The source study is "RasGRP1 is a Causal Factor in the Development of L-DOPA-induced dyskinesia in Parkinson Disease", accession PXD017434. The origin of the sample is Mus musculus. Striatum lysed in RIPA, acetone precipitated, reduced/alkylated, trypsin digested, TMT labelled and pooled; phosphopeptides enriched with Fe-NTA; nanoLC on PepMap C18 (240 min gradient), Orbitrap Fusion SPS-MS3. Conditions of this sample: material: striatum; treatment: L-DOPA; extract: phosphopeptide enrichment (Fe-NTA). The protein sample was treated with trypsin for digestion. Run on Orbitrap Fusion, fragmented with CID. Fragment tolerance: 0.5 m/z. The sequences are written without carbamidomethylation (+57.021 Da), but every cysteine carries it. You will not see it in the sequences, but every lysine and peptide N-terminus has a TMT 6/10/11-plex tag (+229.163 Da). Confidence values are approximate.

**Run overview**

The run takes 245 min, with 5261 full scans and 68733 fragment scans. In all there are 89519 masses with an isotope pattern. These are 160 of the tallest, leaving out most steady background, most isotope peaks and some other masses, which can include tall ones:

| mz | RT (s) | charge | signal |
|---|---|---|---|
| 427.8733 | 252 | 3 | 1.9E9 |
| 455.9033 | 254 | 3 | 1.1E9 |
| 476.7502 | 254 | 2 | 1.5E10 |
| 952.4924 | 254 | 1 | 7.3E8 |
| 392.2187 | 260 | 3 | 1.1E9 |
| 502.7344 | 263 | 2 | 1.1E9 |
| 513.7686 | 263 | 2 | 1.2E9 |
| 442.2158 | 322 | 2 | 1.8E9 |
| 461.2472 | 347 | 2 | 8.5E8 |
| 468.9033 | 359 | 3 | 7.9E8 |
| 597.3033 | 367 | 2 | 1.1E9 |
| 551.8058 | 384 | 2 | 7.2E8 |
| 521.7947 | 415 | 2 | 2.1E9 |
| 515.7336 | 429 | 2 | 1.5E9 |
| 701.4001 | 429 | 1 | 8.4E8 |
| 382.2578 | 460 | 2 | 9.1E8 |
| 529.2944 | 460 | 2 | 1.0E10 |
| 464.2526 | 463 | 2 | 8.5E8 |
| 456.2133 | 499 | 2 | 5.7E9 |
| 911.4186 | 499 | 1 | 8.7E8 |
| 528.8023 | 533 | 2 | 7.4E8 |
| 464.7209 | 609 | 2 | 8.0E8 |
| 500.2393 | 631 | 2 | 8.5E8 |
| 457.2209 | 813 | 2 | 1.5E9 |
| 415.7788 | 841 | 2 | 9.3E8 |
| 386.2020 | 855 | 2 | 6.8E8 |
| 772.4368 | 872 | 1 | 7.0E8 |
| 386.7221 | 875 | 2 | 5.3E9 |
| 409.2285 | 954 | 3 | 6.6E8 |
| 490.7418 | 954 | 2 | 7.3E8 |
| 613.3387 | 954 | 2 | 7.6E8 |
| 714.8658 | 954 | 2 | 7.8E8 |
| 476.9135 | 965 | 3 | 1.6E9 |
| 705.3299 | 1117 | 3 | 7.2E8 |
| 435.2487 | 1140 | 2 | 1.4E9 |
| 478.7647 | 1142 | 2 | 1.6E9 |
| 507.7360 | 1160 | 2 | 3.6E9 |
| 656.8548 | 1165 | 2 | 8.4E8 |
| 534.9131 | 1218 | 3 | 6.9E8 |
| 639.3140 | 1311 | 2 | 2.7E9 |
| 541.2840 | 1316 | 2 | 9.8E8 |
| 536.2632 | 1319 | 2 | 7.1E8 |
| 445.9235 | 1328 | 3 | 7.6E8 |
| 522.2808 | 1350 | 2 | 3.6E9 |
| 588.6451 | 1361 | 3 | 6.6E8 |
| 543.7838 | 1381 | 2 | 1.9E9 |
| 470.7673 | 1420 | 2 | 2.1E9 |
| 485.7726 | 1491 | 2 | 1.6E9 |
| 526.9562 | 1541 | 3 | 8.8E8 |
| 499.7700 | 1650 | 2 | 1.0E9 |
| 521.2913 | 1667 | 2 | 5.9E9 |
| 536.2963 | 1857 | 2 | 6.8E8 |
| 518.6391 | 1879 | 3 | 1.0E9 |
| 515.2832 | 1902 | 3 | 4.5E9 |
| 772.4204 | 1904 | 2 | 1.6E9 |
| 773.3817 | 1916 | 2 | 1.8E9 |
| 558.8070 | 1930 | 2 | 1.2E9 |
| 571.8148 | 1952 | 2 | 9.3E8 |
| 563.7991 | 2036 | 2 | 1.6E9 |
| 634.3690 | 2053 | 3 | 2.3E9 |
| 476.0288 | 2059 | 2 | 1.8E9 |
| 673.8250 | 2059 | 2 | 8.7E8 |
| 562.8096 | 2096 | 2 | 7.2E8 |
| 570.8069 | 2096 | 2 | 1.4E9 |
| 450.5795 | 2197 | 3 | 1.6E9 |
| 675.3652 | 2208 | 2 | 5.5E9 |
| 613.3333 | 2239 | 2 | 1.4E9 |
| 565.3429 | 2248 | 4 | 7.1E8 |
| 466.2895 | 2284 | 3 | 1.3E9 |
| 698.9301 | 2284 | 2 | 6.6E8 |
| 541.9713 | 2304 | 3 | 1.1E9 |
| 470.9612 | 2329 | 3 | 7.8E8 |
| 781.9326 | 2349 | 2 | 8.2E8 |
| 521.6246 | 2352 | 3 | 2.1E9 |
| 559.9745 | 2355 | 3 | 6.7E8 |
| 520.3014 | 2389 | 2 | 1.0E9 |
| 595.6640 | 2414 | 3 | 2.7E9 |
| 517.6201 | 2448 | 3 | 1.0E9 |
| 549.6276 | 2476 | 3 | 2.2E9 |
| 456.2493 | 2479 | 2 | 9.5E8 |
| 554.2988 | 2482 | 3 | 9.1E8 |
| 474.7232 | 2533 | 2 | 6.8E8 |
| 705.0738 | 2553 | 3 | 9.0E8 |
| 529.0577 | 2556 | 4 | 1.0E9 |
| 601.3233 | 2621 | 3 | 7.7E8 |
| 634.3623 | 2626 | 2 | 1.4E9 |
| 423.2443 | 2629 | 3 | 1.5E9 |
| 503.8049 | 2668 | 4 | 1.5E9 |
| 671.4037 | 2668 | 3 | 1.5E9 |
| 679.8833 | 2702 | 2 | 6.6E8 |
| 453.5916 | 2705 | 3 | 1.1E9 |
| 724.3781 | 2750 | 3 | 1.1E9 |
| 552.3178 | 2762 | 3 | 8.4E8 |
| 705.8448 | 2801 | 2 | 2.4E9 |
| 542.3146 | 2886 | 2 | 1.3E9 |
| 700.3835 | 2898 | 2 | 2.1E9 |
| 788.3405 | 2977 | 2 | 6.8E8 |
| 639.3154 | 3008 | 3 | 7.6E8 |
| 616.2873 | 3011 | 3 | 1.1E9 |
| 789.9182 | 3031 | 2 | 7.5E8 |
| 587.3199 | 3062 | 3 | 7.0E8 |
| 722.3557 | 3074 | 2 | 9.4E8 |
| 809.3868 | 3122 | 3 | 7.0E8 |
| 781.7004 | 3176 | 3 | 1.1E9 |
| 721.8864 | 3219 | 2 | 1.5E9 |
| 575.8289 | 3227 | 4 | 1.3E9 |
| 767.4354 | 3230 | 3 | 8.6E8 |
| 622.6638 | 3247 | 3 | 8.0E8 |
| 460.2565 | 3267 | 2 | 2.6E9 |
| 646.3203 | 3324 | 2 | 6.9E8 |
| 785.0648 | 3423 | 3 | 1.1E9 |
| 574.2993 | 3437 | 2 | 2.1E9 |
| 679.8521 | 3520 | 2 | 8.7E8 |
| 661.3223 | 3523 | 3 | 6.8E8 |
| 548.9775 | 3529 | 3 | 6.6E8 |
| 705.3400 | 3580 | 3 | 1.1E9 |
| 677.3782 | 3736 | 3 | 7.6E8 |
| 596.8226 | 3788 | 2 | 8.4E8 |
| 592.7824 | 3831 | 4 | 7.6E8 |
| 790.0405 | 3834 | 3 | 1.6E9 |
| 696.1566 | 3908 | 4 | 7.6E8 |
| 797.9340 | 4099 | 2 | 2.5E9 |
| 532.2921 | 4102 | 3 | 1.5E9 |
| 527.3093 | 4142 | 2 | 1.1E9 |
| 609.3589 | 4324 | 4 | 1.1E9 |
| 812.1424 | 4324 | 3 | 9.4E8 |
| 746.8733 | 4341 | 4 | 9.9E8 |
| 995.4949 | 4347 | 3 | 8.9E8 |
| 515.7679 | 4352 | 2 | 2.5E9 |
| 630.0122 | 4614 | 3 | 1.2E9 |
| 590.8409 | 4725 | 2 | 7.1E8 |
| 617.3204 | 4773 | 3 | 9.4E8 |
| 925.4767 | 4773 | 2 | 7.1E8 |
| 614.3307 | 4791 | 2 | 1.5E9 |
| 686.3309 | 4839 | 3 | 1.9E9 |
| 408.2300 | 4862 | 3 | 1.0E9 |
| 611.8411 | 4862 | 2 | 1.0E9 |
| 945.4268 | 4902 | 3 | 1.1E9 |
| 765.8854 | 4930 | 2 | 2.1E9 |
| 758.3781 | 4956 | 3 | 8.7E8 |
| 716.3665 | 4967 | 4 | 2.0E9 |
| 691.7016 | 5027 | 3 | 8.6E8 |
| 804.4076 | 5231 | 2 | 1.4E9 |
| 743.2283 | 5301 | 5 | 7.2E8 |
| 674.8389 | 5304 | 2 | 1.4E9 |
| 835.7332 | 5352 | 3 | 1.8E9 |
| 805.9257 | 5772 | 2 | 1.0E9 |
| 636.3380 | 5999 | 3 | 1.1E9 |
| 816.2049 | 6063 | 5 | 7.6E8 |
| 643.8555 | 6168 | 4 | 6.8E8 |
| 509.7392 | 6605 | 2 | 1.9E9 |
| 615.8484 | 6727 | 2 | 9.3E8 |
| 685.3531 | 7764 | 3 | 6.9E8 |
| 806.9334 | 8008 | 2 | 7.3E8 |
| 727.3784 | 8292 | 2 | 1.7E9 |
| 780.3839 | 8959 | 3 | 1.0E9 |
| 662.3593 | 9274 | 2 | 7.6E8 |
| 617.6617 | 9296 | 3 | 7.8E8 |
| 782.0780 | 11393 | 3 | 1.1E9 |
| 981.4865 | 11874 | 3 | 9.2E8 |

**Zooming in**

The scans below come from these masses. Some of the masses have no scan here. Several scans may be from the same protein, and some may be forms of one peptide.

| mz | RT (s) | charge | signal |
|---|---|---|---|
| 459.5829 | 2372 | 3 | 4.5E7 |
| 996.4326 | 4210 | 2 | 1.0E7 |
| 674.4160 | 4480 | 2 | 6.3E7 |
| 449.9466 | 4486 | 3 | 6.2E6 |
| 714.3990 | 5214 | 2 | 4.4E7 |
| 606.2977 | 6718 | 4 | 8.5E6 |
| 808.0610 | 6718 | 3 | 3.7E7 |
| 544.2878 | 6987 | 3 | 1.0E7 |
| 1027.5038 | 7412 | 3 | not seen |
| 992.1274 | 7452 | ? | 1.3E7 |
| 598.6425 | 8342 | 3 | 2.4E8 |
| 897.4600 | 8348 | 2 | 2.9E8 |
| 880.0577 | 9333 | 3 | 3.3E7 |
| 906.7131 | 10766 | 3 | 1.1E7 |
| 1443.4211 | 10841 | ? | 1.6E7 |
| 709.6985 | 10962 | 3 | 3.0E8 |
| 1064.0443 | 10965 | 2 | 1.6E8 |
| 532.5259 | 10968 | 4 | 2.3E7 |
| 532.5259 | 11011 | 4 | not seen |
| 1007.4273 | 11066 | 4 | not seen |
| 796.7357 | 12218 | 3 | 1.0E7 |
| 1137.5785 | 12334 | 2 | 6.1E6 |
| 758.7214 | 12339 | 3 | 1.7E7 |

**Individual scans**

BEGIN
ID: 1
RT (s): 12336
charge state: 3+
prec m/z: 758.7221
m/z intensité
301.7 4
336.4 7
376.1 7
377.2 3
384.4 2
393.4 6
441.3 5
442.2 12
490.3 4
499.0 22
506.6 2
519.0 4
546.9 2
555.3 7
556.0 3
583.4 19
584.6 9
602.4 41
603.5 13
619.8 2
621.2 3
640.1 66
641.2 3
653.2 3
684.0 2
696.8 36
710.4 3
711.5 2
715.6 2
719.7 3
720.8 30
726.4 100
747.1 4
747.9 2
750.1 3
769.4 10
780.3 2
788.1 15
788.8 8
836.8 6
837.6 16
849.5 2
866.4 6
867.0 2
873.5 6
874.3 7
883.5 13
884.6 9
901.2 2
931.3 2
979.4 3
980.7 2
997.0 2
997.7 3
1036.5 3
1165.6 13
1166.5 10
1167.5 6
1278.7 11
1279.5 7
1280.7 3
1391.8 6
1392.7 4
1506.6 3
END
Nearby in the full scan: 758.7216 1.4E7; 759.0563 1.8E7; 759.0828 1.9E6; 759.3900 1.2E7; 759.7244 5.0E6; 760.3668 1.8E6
Peptide call: FSVFYYEILNS(+79.97)PEK
Confidence in the match: 0.99
From: 14-3-3 protein zeta/delta (Ywhaz, P63101) (or a close relative)
Peak identities: 726.4 (p-98^3) | 640.1 (b8^2) | 602.4 (y3) | 696.8 (b9^2) | 499.0 (y6^2) | 583.4 (b7^2) | 788.1 (b11-98^2) | 603.5 (y3 iso1) | 883.5 (y5) | 1165.6 (b7) | 442.2 (y5^2) | 1278.7 (b8) | 1166.5 (b7 iso1) | 769.4 (y4) | 884.6 (y5 iso1) | 336.4 (y4-98^2) | 1279.5 (b8 iso1) | 555.3 (y7^2) | 866.4 (y5-17) | 873.5 (b5) | 393.4 (y5-98^2) | 1391.8 (b9) | 301.7 (y3^2) | 1392.7 (b9 iso1) | 1036.5 (b6) | 710.4 (b4) | 619.8 (y8^2)

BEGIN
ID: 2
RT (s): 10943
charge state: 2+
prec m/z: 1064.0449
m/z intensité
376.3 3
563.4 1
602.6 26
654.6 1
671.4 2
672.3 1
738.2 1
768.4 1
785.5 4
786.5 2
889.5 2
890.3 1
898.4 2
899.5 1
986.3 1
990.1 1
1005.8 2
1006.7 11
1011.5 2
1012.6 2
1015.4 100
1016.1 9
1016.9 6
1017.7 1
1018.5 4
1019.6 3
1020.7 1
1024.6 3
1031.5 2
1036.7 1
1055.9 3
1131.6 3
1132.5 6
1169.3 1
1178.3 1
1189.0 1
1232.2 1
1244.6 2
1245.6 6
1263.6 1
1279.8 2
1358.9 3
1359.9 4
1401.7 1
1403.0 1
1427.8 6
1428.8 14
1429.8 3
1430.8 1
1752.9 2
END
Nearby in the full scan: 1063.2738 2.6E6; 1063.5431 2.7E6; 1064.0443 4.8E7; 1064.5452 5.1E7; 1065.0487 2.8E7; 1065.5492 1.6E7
Against scan 1, this peptide measures about 147.07 Da lighter. Recurring here: that scan's y3. Moved by the same mass: that scan's b7 to 1018.5 (b6 here), b8 to 1131.6 (b7 here), b9 to 1244.6 (b8 here).
Peptide call: SVFYYEILNS(+79.97)PEK
Confidence in the match: 0.99
From: 14-3-3 protein zeta/delta (Ywhaz, P63101) (or a close relative)
Peak identities: 1015.4 (p-98^2) | 602.6 (y3) | 1427.8 (b10-98) | 785.5 (y5-98) | 1018.5 (b6) | 1359.9 (b9 iso1) | 1358.9 (b9) | 1131.6 (b7) | 376.3 (y1) | 1019.6 (b6 iso1) | 1011.5 (y7-98) | 1244.6 (b8) | 1012.6 (y7-98 iso1) | 671.4 (y4-98) | 786.5 (y5-98 iso1)

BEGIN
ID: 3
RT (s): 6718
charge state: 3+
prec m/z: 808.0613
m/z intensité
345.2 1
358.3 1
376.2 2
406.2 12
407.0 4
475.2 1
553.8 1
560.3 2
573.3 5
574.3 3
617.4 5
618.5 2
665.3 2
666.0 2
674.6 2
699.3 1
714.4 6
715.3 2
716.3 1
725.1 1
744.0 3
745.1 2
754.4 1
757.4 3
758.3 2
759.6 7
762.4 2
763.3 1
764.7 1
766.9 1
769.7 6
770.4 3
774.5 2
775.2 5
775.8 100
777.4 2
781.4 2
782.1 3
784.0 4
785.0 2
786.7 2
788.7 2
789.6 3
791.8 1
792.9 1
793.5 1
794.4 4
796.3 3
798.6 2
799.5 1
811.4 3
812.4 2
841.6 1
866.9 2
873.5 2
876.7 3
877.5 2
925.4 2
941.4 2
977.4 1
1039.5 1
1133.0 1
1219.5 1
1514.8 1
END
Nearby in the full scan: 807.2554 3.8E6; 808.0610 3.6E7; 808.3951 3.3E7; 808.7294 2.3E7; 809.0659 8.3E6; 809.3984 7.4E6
Peptide call: DLDGS(+79.97)YDQLTGHPPGPSK
Confidence in the match: 0.90
From: Kv channel-interacting protein 2 (Kcnip2, Q3YAB3)
Peak identities: 775.8 (p-98^3) | 406.2 (y6^2) | 714.4 (y5) | 573.3 (b3) | 617.4 (y4) | 794.4 (y6-17) | 876.7 (y15-98^2) | 757.4 (b12-98^2) | 811.4 (y6) | 618.5 (y4 iso1) | 715.3 (y5 iso1) | 812.4 (y6 iso1)

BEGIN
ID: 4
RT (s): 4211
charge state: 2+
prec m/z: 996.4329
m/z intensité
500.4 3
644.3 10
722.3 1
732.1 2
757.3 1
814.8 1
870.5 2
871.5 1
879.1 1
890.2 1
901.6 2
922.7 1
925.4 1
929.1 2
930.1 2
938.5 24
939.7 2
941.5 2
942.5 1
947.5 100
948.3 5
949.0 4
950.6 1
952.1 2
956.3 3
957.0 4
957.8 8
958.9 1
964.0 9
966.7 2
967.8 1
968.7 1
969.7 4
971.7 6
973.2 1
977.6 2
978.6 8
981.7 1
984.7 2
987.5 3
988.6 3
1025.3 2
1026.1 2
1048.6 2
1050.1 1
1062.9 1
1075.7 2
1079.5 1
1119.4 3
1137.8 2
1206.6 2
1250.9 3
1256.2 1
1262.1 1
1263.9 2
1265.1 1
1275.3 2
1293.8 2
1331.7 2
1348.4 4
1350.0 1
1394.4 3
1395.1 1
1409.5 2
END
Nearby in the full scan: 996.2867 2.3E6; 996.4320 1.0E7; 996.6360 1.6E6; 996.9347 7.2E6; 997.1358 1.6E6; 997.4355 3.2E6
Peptide call: SNS(+79.97)TSSMSSGLPEQDR
Confidence in the match: 0.45
Competing matches: S(+79.97)NSTSSMSSGLPEQDR (0.40); SNSTS(+79.97)SMSSGLPEQDR (0.05); SNST(+79.97)SSMSSGLPEQDR (0.05)
The doubt is over which residue is modified.
From: Tyrosine-protein kinase ABL2 (Abl2, Q4JIM5)
Peak identities (first sequence): 947.5 (p-98^2) | 644.3 (y5) | 1348.4 (b11) | 988.6 (y9) | 1394.4 (y13) | 500.4 (b3-98) | 1119.4 (y10)

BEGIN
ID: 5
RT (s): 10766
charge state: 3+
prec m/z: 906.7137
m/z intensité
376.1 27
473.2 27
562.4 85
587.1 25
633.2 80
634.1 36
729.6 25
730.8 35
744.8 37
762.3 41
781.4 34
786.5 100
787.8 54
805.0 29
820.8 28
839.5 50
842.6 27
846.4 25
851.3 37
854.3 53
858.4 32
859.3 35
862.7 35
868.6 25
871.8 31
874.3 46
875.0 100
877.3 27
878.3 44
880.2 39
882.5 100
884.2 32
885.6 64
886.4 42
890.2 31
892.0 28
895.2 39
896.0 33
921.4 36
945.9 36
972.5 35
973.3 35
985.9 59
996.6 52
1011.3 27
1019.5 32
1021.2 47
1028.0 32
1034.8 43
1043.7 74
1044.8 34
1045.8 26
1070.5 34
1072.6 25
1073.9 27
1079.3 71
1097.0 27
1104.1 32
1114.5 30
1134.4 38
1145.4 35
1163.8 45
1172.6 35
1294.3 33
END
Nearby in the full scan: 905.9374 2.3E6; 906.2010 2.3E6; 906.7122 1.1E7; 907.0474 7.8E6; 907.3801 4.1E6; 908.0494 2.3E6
Peptide call: DNLTLWTS(+79.97)DTQGDEAEAGEGGEN
Confidence in the match: 0.50
Competing matches: DNLTLWTSDT(+79.97)QGDEAEAGEGGEN (0.20); DNLTLWT(+79.97)SDTQGDEAEAGEGGEN (0.15)
The doubt is over which residue is modified.
From: 14-3-3 protein zeta/delta (Ywhaz, P63101)
Peak identities (first sequence): 786.5 (b5) | 562.4 (y6) | 633.2 (y7) | 1043.7 (b16^2) | 1079.3 (b17^2) | 874.3 (p-98^3) | 762.3 (y8) | 1134.4 (y12) | 634.1 (y7 iso1) | 972.5 (b6) | 376.1 (y4)

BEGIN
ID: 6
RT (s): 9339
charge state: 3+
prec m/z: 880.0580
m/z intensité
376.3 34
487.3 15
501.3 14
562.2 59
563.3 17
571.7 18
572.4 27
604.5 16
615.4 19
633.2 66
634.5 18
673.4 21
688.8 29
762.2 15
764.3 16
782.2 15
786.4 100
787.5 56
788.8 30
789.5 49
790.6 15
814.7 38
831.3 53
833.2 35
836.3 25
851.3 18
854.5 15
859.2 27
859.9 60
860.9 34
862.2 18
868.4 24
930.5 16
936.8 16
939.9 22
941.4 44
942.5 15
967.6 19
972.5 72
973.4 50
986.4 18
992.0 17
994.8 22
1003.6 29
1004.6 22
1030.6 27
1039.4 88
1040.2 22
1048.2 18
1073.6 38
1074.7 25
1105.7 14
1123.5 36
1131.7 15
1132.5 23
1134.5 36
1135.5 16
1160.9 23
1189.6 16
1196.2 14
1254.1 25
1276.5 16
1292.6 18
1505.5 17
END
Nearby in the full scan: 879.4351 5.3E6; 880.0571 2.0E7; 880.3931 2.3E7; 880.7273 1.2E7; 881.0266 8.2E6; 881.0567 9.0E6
Peptide call: DNLTLWTSDTQGDEAEAGEGGEN
Confidence in the match: 0.99
From: 14-3-3 protein zeta/delta (Ywhaz, P63101)
Peak identities: 786.4 (b5) | 1039.4 (b17^2) | 972.5 (b6) | 633.2 (y7) | 562.2 (y6) | 787.5 (b5 iso1) | 973.4 (b6 iso1) | 1073.6 (b7) | 1134.5 (y12) | 833.2 (y9) | 376.3 (y4) | 1003.6 (b16^2) | 572.4 (b3) | 1074.7 (b7 iso1) | 1160.9 (b20^2 or b8) | 673.4 (b4) | 563.3 (y6 iso1) | 1135.5 (y12 iso1) | 762.2 (y8)

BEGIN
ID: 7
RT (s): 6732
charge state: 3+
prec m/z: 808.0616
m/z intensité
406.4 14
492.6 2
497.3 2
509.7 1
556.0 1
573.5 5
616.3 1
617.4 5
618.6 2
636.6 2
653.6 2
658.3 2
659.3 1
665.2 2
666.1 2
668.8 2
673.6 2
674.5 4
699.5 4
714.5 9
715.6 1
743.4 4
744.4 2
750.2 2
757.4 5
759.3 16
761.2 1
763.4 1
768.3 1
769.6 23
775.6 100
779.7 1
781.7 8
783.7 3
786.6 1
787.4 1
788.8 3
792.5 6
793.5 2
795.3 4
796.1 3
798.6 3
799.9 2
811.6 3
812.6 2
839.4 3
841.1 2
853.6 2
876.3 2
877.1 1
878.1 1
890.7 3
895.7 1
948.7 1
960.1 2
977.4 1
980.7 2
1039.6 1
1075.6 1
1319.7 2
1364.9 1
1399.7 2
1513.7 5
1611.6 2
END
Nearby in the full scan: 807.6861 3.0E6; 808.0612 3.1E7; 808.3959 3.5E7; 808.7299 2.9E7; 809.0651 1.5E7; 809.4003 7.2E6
Same precursor as scan 3 and at about the same time. The peaks in common include scan 3's b3, y4, y5, y6 and y6^2.
Peptide call: DLDGS(+79.97)YDQLTGHPPGPSK
Confidence in the match: 0.95
From: Kv channel-interacting protein 2 (Kcnip2, Q3YAB3)
Peak identities: 775.6 (p-98^3) | 406.4 (y6^2) | 714.5 (y5) | 573.5 (b3) | 757.4 (b12-98^2) | 617.4 (y4) | 1513.7 (b12-98) | 674.5 (y11^2) | 699.5 (b5-98) | 811.6 (y6) | 1399.7 (b10-18) | 1319.7 (b10-98) | 618.6 (y4 iso1) | 715.6 (y5 iso1)

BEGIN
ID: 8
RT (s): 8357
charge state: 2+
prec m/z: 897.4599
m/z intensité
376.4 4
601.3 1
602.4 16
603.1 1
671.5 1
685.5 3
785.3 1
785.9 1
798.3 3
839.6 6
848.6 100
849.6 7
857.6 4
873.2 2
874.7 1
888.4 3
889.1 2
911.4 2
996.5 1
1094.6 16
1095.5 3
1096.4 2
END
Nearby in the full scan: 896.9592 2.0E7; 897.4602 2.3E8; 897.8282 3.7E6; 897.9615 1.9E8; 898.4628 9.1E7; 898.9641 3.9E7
Against scan 2, this peptide measures about 333.17 Da lighter. Recurring here: that scan's y1 and y3. Moved by the same mass: that scan's b6 to 685.5 (b3 here), b7 to 798.3 (b4 here).
Peptide call: YYEILNS(+79.97)PEK
Confidence in the match: 0.99
From: 14-3-3 protein zeta/delta (Ywhaz, P63101) (or a close relative)
Peak identities: 848.6 (p-98^2) | 602.4 (y3) | 1094.6 (b7-98) | 376.4 (y1) | 685.5 (b3) | 1095.5 (b7-98 iso1) | 888.4 (p-18^2) | 798.3 (b4) | 671.5 (y4-98)

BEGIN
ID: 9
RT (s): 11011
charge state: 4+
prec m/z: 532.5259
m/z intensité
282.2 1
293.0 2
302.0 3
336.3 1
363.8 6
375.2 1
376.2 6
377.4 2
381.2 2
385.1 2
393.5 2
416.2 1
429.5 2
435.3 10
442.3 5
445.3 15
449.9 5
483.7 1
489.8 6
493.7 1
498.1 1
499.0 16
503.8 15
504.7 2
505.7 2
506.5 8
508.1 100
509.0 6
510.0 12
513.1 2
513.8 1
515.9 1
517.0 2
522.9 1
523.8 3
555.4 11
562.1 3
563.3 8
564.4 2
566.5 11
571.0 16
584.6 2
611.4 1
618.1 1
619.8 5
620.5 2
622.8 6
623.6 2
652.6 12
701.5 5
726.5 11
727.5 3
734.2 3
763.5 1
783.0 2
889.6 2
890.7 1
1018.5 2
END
Against scan 1, this peptide measures about 147.07 Da lighter. The peaks in common include that scan's y5^2, y6^2, y7^2 and y8^2. Shifted by that mass, divided by the ion's charge: scan 1's b4 to 563.3 (b3 here), b5 to 726.5 (b4 here), b7 to 1018.5 (b6 here), b7^2 to 510.0 (b6^2 here), b8^2 to 566.5 (b7^2 here).
Peptide call: SVFYYEILNS(+79.97)PEK
Confidence in the match: 0.99
From: 14-3-3 protein zeta/delta (Ywhaz, P63101) (or a close relative)
Peak identities: 508.1 (p-98^4) | 499.0 (y6^2) | 571.0 (y8-98^2) | 445.3 (b5^2) | 652.6 (y9-98^2) | 510.0 (b6^2) | 726.5 (b4) | 555.4 (y7^2) | 566.5 (b7^2) | 506.5 (y7-98^2) | 563.3 (b3) | 489.8 (y6-18^2) | 376.2 (y1) | 622.8 (b8^2) | 442.3 (y5^2) | 619.8 (y8^2) | 701.5 (y9^2) | 449.9 (y6-98^2) | 727.5 (b4 iso1) | 734.2 (y10-98^2) | 1018.5 (b6) | 564.4 (b3 iso1)

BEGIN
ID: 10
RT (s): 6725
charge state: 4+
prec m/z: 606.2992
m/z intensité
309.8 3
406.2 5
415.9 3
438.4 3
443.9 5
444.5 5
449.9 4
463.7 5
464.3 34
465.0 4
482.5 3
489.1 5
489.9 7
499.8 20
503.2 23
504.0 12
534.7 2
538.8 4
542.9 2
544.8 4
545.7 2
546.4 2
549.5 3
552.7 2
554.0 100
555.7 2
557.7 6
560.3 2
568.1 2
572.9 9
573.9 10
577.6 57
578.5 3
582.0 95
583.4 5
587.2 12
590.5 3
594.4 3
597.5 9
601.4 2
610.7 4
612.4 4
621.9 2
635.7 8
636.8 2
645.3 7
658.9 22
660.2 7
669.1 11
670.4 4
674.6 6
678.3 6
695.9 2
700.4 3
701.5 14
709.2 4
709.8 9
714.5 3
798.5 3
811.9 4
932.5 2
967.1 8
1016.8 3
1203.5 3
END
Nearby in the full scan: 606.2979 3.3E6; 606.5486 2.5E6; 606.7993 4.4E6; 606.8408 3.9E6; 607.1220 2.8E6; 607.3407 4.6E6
Peptide call: DLDGS(+79.97)YDQLTGHPPGPSK
Confidence in the match: 0.50
Competing matches: DLDGSY(+79.97)DQLTGHPPGPSK (0.45)
The doubt is over which residue is modified.
From: Kv channel-interacting protein 2 (Kcnip2, Q3YAB3)
Peak identities (first sequence): 554.0 (y9^2) | 582.0 (p-98^4) | 503.2 (y8^2) | 658.9 (b9^2) | 674.6 (y11^2) | 1203.5 (b8) | 714.5 (y5) | 560.3 (y3)

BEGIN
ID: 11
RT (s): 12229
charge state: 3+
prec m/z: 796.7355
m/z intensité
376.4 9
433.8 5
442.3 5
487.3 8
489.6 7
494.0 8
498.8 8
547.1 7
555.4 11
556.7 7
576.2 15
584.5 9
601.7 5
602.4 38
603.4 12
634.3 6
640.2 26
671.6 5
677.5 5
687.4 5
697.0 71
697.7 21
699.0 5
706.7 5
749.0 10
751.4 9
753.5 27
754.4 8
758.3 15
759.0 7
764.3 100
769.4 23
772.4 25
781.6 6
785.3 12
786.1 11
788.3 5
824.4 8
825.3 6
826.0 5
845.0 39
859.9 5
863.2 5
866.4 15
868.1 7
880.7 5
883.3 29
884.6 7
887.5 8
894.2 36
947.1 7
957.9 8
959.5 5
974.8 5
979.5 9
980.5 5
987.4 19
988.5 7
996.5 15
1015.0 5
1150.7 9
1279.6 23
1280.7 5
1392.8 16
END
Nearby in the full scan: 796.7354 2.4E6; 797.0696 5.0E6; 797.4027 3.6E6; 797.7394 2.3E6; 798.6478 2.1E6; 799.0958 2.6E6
Relative to scan 1, the neutral mass is about 114.04 Da heavier. The peaks in common include scan 1's y3, y4, y5, y5^2, y6^2 and y7^2. Moved by the same mass, divided by the ion's charge: that scan's b4 to 824.4 (b5 here), b5 to 987.4 (b6 here), b6 to 1150.7 (b7 here), b7 to 1279.6 (b8 here), b7^2 to 640.2 (b8^2 here).
Peptide call: NFSVFYYEILNS(+79.97)PEK
Confidence in the match: 0.99
From: 14-3-3 protein zeta/delta (Ywhaz, P63101) (or a close relative)
Peak identities: 764.3 (p-98^3) | 697.0 (b9^2) | 845.0 (b12-98^2) | 602.4 (y3) | 894.2 (b12^2) | 883.3 (y5) | 753.5 (b10^2) | 640.2 (b8^2) | 769.4 (y4) | 1279.6 (b8) | 987.4 (b6) | 1392.8 (b9) | 866.4 (y5-17) | 996.5 (y6) | 576.2 (b7^2) | 785.3 (y5-98) | 603.4 (y3 iso1) | 555.4 (y7^2) | 1150.7 (b7) | 584.5 (y3-18) | 376.4 (y1) | 751.4 (y4-18) | 979.5 (y6-17) | 487.3 (y2-18) | 498.8 (y6^2) | 957.9 (b14-98^2) | 824.4 (b5) | 988.5 (b6 iso1) | 677.5 (b4) | 980.5 (y6-17 iso1) | 442.3 (y5^2) | 1280.7 (b8 iso1)

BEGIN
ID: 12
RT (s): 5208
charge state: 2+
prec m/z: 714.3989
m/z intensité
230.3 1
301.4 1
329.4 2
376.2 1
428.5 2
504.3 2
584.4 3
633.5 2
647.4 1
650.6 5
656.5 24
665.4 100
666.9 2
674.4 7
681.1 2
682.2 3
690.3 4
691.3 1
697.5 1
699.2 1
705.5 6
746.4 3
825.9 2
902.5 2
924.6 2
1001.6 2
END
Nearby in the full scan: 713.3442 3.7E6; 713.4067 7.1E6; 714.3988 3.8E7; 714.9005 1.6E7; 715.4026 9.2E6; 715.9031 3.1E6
Peptide call: VVSS(+79.97)IEQK
Confidence in the match: 0.50
Competing matches: VVS(+79.97)SIEQK (0.50)
The doubt is over which residue is modified.
From: 14-3-3 protein zeta/delta (Ywhaz, P63101)
Peak identities (first sequence): 665.4 (p-98^2) | 705.5 (p-18^2) | 682.2 (b4) | 584.4 (b4-98) | 746.4 (y4) | 329.4 (b1) | 428.5 (b2) | 902.5 (y6-98) | 1001.6 (y7-98) | 697.5 (b5-98)

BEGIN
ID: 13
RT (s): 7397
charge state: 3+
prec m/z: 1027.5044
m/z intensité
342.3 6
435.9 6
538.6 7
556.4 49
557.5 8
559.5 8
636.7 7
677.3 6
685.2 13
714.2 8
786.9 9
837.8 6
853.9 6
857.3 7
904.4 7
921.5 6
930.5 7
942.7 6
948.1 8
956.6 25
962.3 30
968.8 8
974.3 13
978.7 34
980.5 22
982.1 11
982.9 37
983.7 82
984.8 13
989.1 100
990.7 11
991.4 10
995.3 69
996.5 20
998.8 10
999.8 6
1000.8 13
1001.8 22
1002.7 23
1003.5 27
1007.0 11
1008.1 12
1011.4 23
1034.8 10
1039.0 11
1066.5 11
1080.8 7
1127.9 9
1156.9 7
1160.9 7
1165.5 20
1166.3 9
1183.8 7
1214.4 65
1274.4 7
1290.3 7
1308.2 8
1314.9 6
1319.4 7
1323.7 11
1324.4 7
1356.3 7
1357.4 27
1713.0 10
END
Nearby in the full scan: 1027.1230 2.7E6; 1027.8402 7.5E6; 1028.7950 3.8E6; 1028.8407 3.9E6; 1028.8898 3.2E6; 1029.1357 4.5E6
Peptide call: AVSS(+79.97)PPTS(+79.97)PRPGSAATISSSASNIVPPR
Confidence in the match: 0.55
Competing matches: AVS(+79.97)SPPTS(+79.97)PRPGSAATISSSASNIVPPR (0.05); AVSS(+79.97)PPTSPRPGSAATISSSAS(+79.97)NIVPPR (0.05); AVSS(+79.97)PPTSPRPGSAATISSS(+79.97)ASNIVPPR (0.05); another sequence or form (0.30)
The doubt is over which residue is modified.
From: Signal recognition particle subunit SRP72 (Srp72, F8VQC1), if the peptide is right
Peak identities (first sequence): 995.3 (p-98^3) | 1214.4 (y24^2) | 556.4 (b4-98) | 982.9 (y20^2) | 978.7 (b18-98^2) | 1165.5 (y23^2 or y24-98^2) | 685.2 (b10^2 or b11-98^2) | 1066.5 (y21^2) | 557.5 (b4-98 iso1) | 1356.3 (b26-98^2) | 636.7 (b10-98^2) | 677.3 (y6-18)

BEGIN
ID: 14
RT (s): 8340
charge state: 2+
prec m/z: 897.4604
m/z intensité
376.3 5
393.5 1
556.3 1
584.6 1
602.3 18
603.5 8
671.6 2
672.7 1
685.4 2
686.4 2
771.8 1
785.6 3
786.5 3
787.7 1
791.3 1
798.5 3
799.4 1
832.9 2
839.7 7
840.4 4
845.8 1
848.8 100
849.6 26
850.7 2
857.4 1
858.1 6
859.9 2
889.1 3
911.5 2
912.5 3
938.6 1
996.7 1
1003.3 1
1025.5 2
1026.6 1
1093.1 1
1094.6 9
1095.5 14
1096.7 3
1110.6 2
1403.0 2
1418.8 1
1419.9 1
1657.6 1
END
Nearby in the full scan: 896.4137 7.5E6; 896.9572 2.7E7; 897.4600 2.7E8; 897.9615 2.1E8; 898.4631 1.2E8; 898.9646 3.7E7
Same precursor as scan 8 and at about the same time. The peaks in common include that scan's b3, b4, y1 and y3.
Peptide call: YYEILNS(+79.97)PEK
Confidence in the match: 0.99
From: 14-3-3 protein zeta/delta (Ywhaz, P63101) (or a close relative)
Peak identities: 848.8 (p-98^2) | 602.3 (y3) | 1094.6 (b7-98) | 603.5 (y3 iso1) | 376.3 (y1) | 785.6 (y5-98) | 798.5 (b4) | 1025.5 (b6) | 685.4 (b3) | 911.5 (b5) | 1026.6 (b6 iso1) | 799.4 (b4 iso1) | 556.3 (b2)

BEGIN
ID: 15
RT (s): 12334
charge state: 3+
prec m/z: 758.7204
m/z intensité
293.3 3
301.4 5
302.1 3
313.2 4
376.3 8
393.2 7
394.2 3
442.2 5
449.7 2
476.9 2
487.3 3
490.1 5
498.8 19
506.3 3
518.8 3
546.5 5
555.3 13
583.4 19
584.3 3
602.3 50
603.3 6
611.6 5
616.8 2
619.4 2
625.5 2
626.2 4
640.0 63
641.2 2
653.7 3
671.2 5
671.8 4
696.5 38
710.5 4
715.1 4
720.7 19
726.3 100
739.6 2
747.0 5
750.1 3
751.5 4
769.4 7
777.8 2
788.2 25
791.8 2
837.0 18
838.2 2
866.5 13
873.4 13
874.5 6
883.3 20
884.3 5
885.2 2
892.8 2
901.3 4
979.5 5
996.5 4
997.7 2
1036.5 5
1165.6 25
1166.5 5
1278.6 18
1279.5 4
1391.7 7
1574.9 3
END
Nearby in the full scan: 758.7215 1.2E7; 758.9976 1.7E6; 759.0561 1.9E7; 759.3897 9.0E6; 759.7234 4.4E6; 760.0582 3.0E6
Same precursor as scan 1 and at about the same time. Recurring here: that scan's b9, b9^2, y3, y4, y5, y5^2, y6^2 and y7^2.
Peptide call: FSVFYYEILNS(+79.97)PEK
Confidence in the match: 0.99
From: 14-3-3 protein zeta/delta (Ywhaz, P63101) (or a close relative)
Peak identities: 726.3 (p-98^3) | 640.0 (b8^2) | 602.3 (y3) | 696.5 (b9^2) | 1165.6 (b7) | 788.2 (b11-98^2) | 883.3 (y5) | 583.4 (b7^2) | 498.8 (y6^2) | 837.0 (b11^2) | 1278.6 (b8) | 866.5 (y5-17) | 555.3 (y7^2) | 873.4 (b5) | 376.3 (y1) | 1391.7 (b9) | 769.4 (y4) | 393.2 (y5-98^2) | 603.3 (y3 iso1) | 874.5 (b5 iso1) | 1036.5 (b6) | 884.3 (y5 iso1) | 442.2 (y5^2) | 979.5 (y6-17) | 1166.5 (b7 iso1) | 996.5 (y6) | 710.5 (b4) | 1279.5 (b8 iso1) | 506.3 (y7-98^2) | 487.3 (y2-18) | 449.7 (y6-98^2) | 997.7 (y6 iso1)

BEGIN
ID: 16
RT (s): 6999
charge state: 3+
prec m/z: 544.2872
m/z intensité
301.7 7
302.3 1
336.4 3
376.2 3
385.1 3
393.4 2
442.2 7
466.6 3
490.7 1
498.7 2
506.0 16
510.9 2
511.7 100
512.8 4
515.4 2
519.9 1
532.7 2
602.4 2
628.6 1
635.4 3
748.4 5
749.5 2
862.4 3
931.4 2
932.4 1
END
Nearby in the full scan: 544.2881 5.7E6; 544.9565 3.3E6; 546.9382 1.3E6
Relative to scan 8, this peptide measures about 163.07 Da lighter. The peaks in common include that scan's y1 and y3. Shifted by that mass: scan 8's b4 to 635.4 (b3 here).
Peptide call: YEILNS(+79.97)PEK
Confidence in the match: 0.99
From: 14-3-3 protein zeta/delta (Ywhaz, P63101) (or a close relative)
Peak identities: 511.7 (p-98^3) | 506.0 (b6-18^2 or y7-98^2) | 301.7 (y3^2) | 442.2 (y5^2) | 748.4 (b4) | 336.4 (y4-98^2) | 862.4 (b5) | 385.1 (y4^2) | 635.4 (b3) | 376.2 (y1) | 498.7 (y6^2) | 749.5 (b4 iso1) | 393.4 (y5-98^2) | 931.4 (b6-98) | 602.4 (y3) | 932.4 (b6-98 iso1)

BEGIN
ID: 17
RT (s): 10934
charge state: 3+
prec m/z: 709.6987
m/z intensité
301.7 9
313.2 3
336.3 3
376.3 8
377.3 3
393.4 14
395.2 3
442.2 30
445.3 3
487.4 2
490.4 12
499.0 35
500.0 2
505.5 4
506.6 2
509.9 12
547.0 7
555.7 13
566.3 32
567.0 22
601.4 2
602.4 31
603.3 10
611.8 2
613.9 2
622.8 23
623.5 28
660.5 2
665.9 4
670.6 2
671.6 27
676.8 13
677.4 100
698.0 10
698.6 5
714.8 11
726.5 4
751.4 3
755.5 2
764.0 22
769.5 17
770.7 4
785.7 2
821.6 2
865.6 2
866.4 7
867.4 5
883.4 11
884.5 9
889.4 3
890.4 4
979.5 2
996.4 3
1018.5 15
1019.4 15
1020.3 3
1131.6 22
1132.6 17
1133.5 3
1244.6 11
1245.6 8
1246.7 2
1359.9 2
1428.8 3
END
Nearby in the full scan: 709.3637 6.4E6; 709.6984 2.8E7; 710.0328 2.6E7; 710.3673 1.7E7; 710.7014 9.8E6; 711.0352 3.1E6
Same neutral mass as scan 9, at another charge. Shared peaks include scan 9's b6, b6^2, b7^2, b8^2, y1, y5^2, y6^2 and y7^2.
Peptide call: SVFYYEILNS(+79.97)PEK
Confidence in the match: 0.99
From: 14-3-3 protein zeta/delta (Ywhaz, P63101) (or a close relative)
Peak identities: 677.4 (p-98^3) | 499.0 (y6^2) | 566.3 (b7^2) | 602.4 (y3) | 442.2 (y5^2) | 622.8 (b8^2) | 1131.6 (b7) | 1132.6 (b7 iso1) | 769.5 (y4) | 1018.5 (b6) | 393.4 (y5-98^2) | 555.7 (y7^2) | 509.9 (b6^2) | 883.4 (y5) | 1244.6 (b8) | 714.8 (b10-98^2) | 603.3 (y3 iso1) | 301.7 (y3^2) | 1245.6 (b8 iso1) | 376.3 (y1) | 866.4 (y5-17) | 726.5 (b4) | 336.3 (y4-98^2) | 889.4 (b5) | 751.4 (y4-18) | 377.3 (y1 iso1) | 996.4 (y6) | 613.9 (b8-18^2) | 979.5 (y6-17)

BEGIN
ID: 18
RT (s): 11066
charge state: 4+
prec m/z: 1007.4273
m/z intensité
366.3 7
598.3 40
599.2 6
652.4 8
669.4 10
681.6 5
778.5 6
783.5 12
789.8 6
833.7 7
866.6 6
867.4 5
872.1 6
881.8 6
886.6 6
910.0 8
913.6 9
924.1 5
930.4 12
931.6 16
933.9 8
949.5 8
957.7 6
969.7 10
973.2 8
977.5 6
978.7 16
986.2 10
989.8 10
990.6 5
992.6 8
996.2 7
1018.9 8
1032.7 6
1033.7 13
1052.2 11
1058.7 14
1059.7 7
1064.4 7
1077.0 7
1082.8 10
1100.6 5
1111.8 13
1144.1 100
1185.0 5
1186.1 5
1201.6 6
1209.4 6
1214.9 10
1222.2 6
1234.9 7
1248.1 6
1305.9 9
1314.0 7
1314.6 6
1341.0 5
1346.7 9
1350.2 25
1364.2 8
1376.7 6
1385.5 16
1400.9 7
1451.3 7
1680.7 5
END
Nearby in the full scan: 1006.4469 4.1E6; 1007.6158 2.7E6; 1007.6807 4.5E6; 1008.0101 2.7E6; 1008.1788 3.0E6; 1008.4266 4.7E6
Peptide call: not identified

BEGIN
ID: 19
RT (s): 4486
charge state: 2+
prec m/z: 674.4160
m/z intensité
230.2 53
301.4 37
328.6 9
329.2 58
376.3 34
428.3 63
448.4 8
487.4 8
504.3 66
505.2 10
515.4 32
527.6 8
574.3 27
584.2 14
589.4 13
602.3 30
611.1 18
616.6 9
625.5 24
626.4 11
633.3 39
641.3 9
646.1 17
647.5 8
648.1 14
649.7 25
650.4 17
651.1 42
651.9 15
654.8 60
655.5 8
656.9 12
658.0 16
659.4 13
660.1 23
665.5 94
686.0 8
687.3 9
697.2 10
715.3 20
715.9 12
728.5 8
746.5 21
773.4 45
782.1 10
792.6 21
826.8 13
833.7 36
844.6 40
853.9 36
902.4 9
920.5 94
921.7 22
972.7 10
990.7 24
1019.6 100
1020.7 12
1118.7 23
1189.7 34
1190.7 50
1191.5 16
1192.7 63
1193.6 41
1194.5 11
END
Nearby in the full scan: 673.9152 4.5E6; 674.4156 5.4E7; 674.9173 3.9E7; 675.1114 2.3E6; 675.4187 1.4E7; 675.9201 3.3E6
Peptide call: VVSSIEQK
Confidence in the match: 0.99
From: 14-3-3 protein zeta/delta (Ywhaz, P63101)
Peak identities: 1019.6 (y7) | 665.5 (p-18^2) | 920.5 (y6) | 504.3 (y2) | 428.3 (b2) | 329.2 (b1) | 844.6 (b6) | 633.3 (y3) | 301.4 (a1) | 833.7 (y5) | 376.3 (y1) | 515.4 (b3) | 602.3 (b4) | 921.7 (y6 iso1) | 746.5 (y4) | 1020.7 (y7 iso1) | 505.2 (y2 iso1) | 972.7 (b7) | 902.4 (y6-18) | 728.5 (y4-18)

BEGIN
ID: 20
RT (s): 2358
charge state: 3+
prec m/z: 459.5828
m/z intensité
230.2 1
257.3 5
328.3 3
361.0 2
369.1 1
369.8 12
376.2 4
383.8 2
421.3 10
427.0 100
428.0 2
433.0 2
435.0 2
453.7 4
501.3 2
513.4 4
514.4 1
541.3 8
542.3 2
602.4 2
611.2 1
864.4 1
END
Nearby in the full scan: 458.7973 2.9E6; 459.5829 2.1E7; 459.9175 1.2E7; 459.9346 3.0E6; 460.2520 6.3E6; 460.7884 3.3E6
Peptide call: AIGS(+79.97)EPHK
Confidence in the match: 0.98
From: Matrilin-2 (Matn2, O08746)
Peak identities: 427.0 (p-98^3) | 369.8 (y4^2) | 257.3 (y2^2) | 376.2 (y1) | 513.4 (y2) | 383.8 (b6-98^2) | 864.4 (b6) | 514.4 (y2 iso1)

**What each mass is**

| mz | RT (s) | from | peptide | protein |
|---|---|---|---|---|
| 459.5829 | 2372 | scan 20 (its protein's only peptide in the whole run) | AIGS(+79.97)EPHK | Matn2 (rests on one peptide) |
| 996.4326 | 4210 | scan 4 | SNS(+79.97)TSSMSSGLPEQDR (site uncertain) | Abl2 |
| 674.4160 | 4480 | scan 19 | VVSSIEQK | Ywhaz |
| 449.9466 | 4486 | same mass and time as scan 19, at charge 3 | VVSSIEQK | Ywhaz |
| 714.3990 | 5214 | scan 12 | VVSS(+79.97)IEQK (site uncertain) | Ywhaz |
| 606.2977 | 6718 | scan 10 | DLDGS(+79.97)YDQLTGHPPGPSK (site uncertain) | Kcnip2 |
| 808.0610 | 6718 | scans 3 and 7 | DLDGS(+79.97)YDQLTGHPPGPSK | Kcnip2 |
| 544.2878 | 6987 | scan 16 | YEILNS(+79.97)PEK | Ywhaz (or a close relative) |
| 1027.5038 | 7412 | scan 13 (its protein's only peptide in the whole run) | AVSS(+79.97)PPTS(+79.97)PRPGSAATISSSASNIVPPR (uncertain) | Srp72, if the peptide is right (rests on one peptide) |
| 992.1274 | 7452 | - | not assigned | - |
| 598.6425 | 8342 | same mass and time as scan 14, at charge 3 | YYEILNS(+79.97)PEK | Ywhaz (or a close relative) |
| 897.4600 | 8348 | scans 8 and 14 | YYEILNS(+79.97)PEK | Ywhaz (or a close relative) |
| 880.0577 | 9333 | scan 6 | DNLTLWTSDTQGDEAEAGEGGEN | Ywhaz |
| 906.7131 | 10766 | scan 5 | DNLTLWTS(+79.97)DTQGDEAEAGEGGEN (site uncertain) | Ywhaz |
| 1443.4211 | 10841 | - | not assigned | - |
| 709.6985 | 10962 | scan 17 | SVFYYEILNS(+79.97)PEK | Ywhaz (or a close relative) |
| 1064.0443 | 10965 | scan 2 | SVFYYEILNS(+79.97)PEK | Ywhaz (or a close relative) |
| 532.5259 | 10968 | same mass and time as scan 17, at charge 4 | SVFYYEILNS(+79.97)PEK | Ywhaz (or a close relative) |
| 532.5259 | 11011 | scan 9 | SVFYYEILNS(+79.97)PEK | Ywhaz (or a close relative) |
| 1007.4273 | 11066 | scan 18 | not assigned | - |
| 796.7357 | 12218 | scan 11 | NFSVFYYEILNS(+79.97)PEK | Ywhaz (or a close relative) |
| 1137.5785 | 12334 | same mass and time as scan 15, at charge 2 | FSVFYYEILNS(+79.97)PEK | Ywhaz (or a close relative) |
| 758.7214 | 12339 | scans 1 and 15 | FSVFYYEILNS(+79.97)PEK | Ywhaz (or a close relative) |

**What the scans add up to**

- Scans 1, 2, 5, 6, 8, 9, 11, 12, 14, 15, 16, 17 and 19: 7 peptides of 14-3-3 protein zeta/delta (Ywhaz, P63101). These scans cover residues 61-68, 173-187 and 223-245 of its 245 residues. 5 of the peptides could also come from a close relative.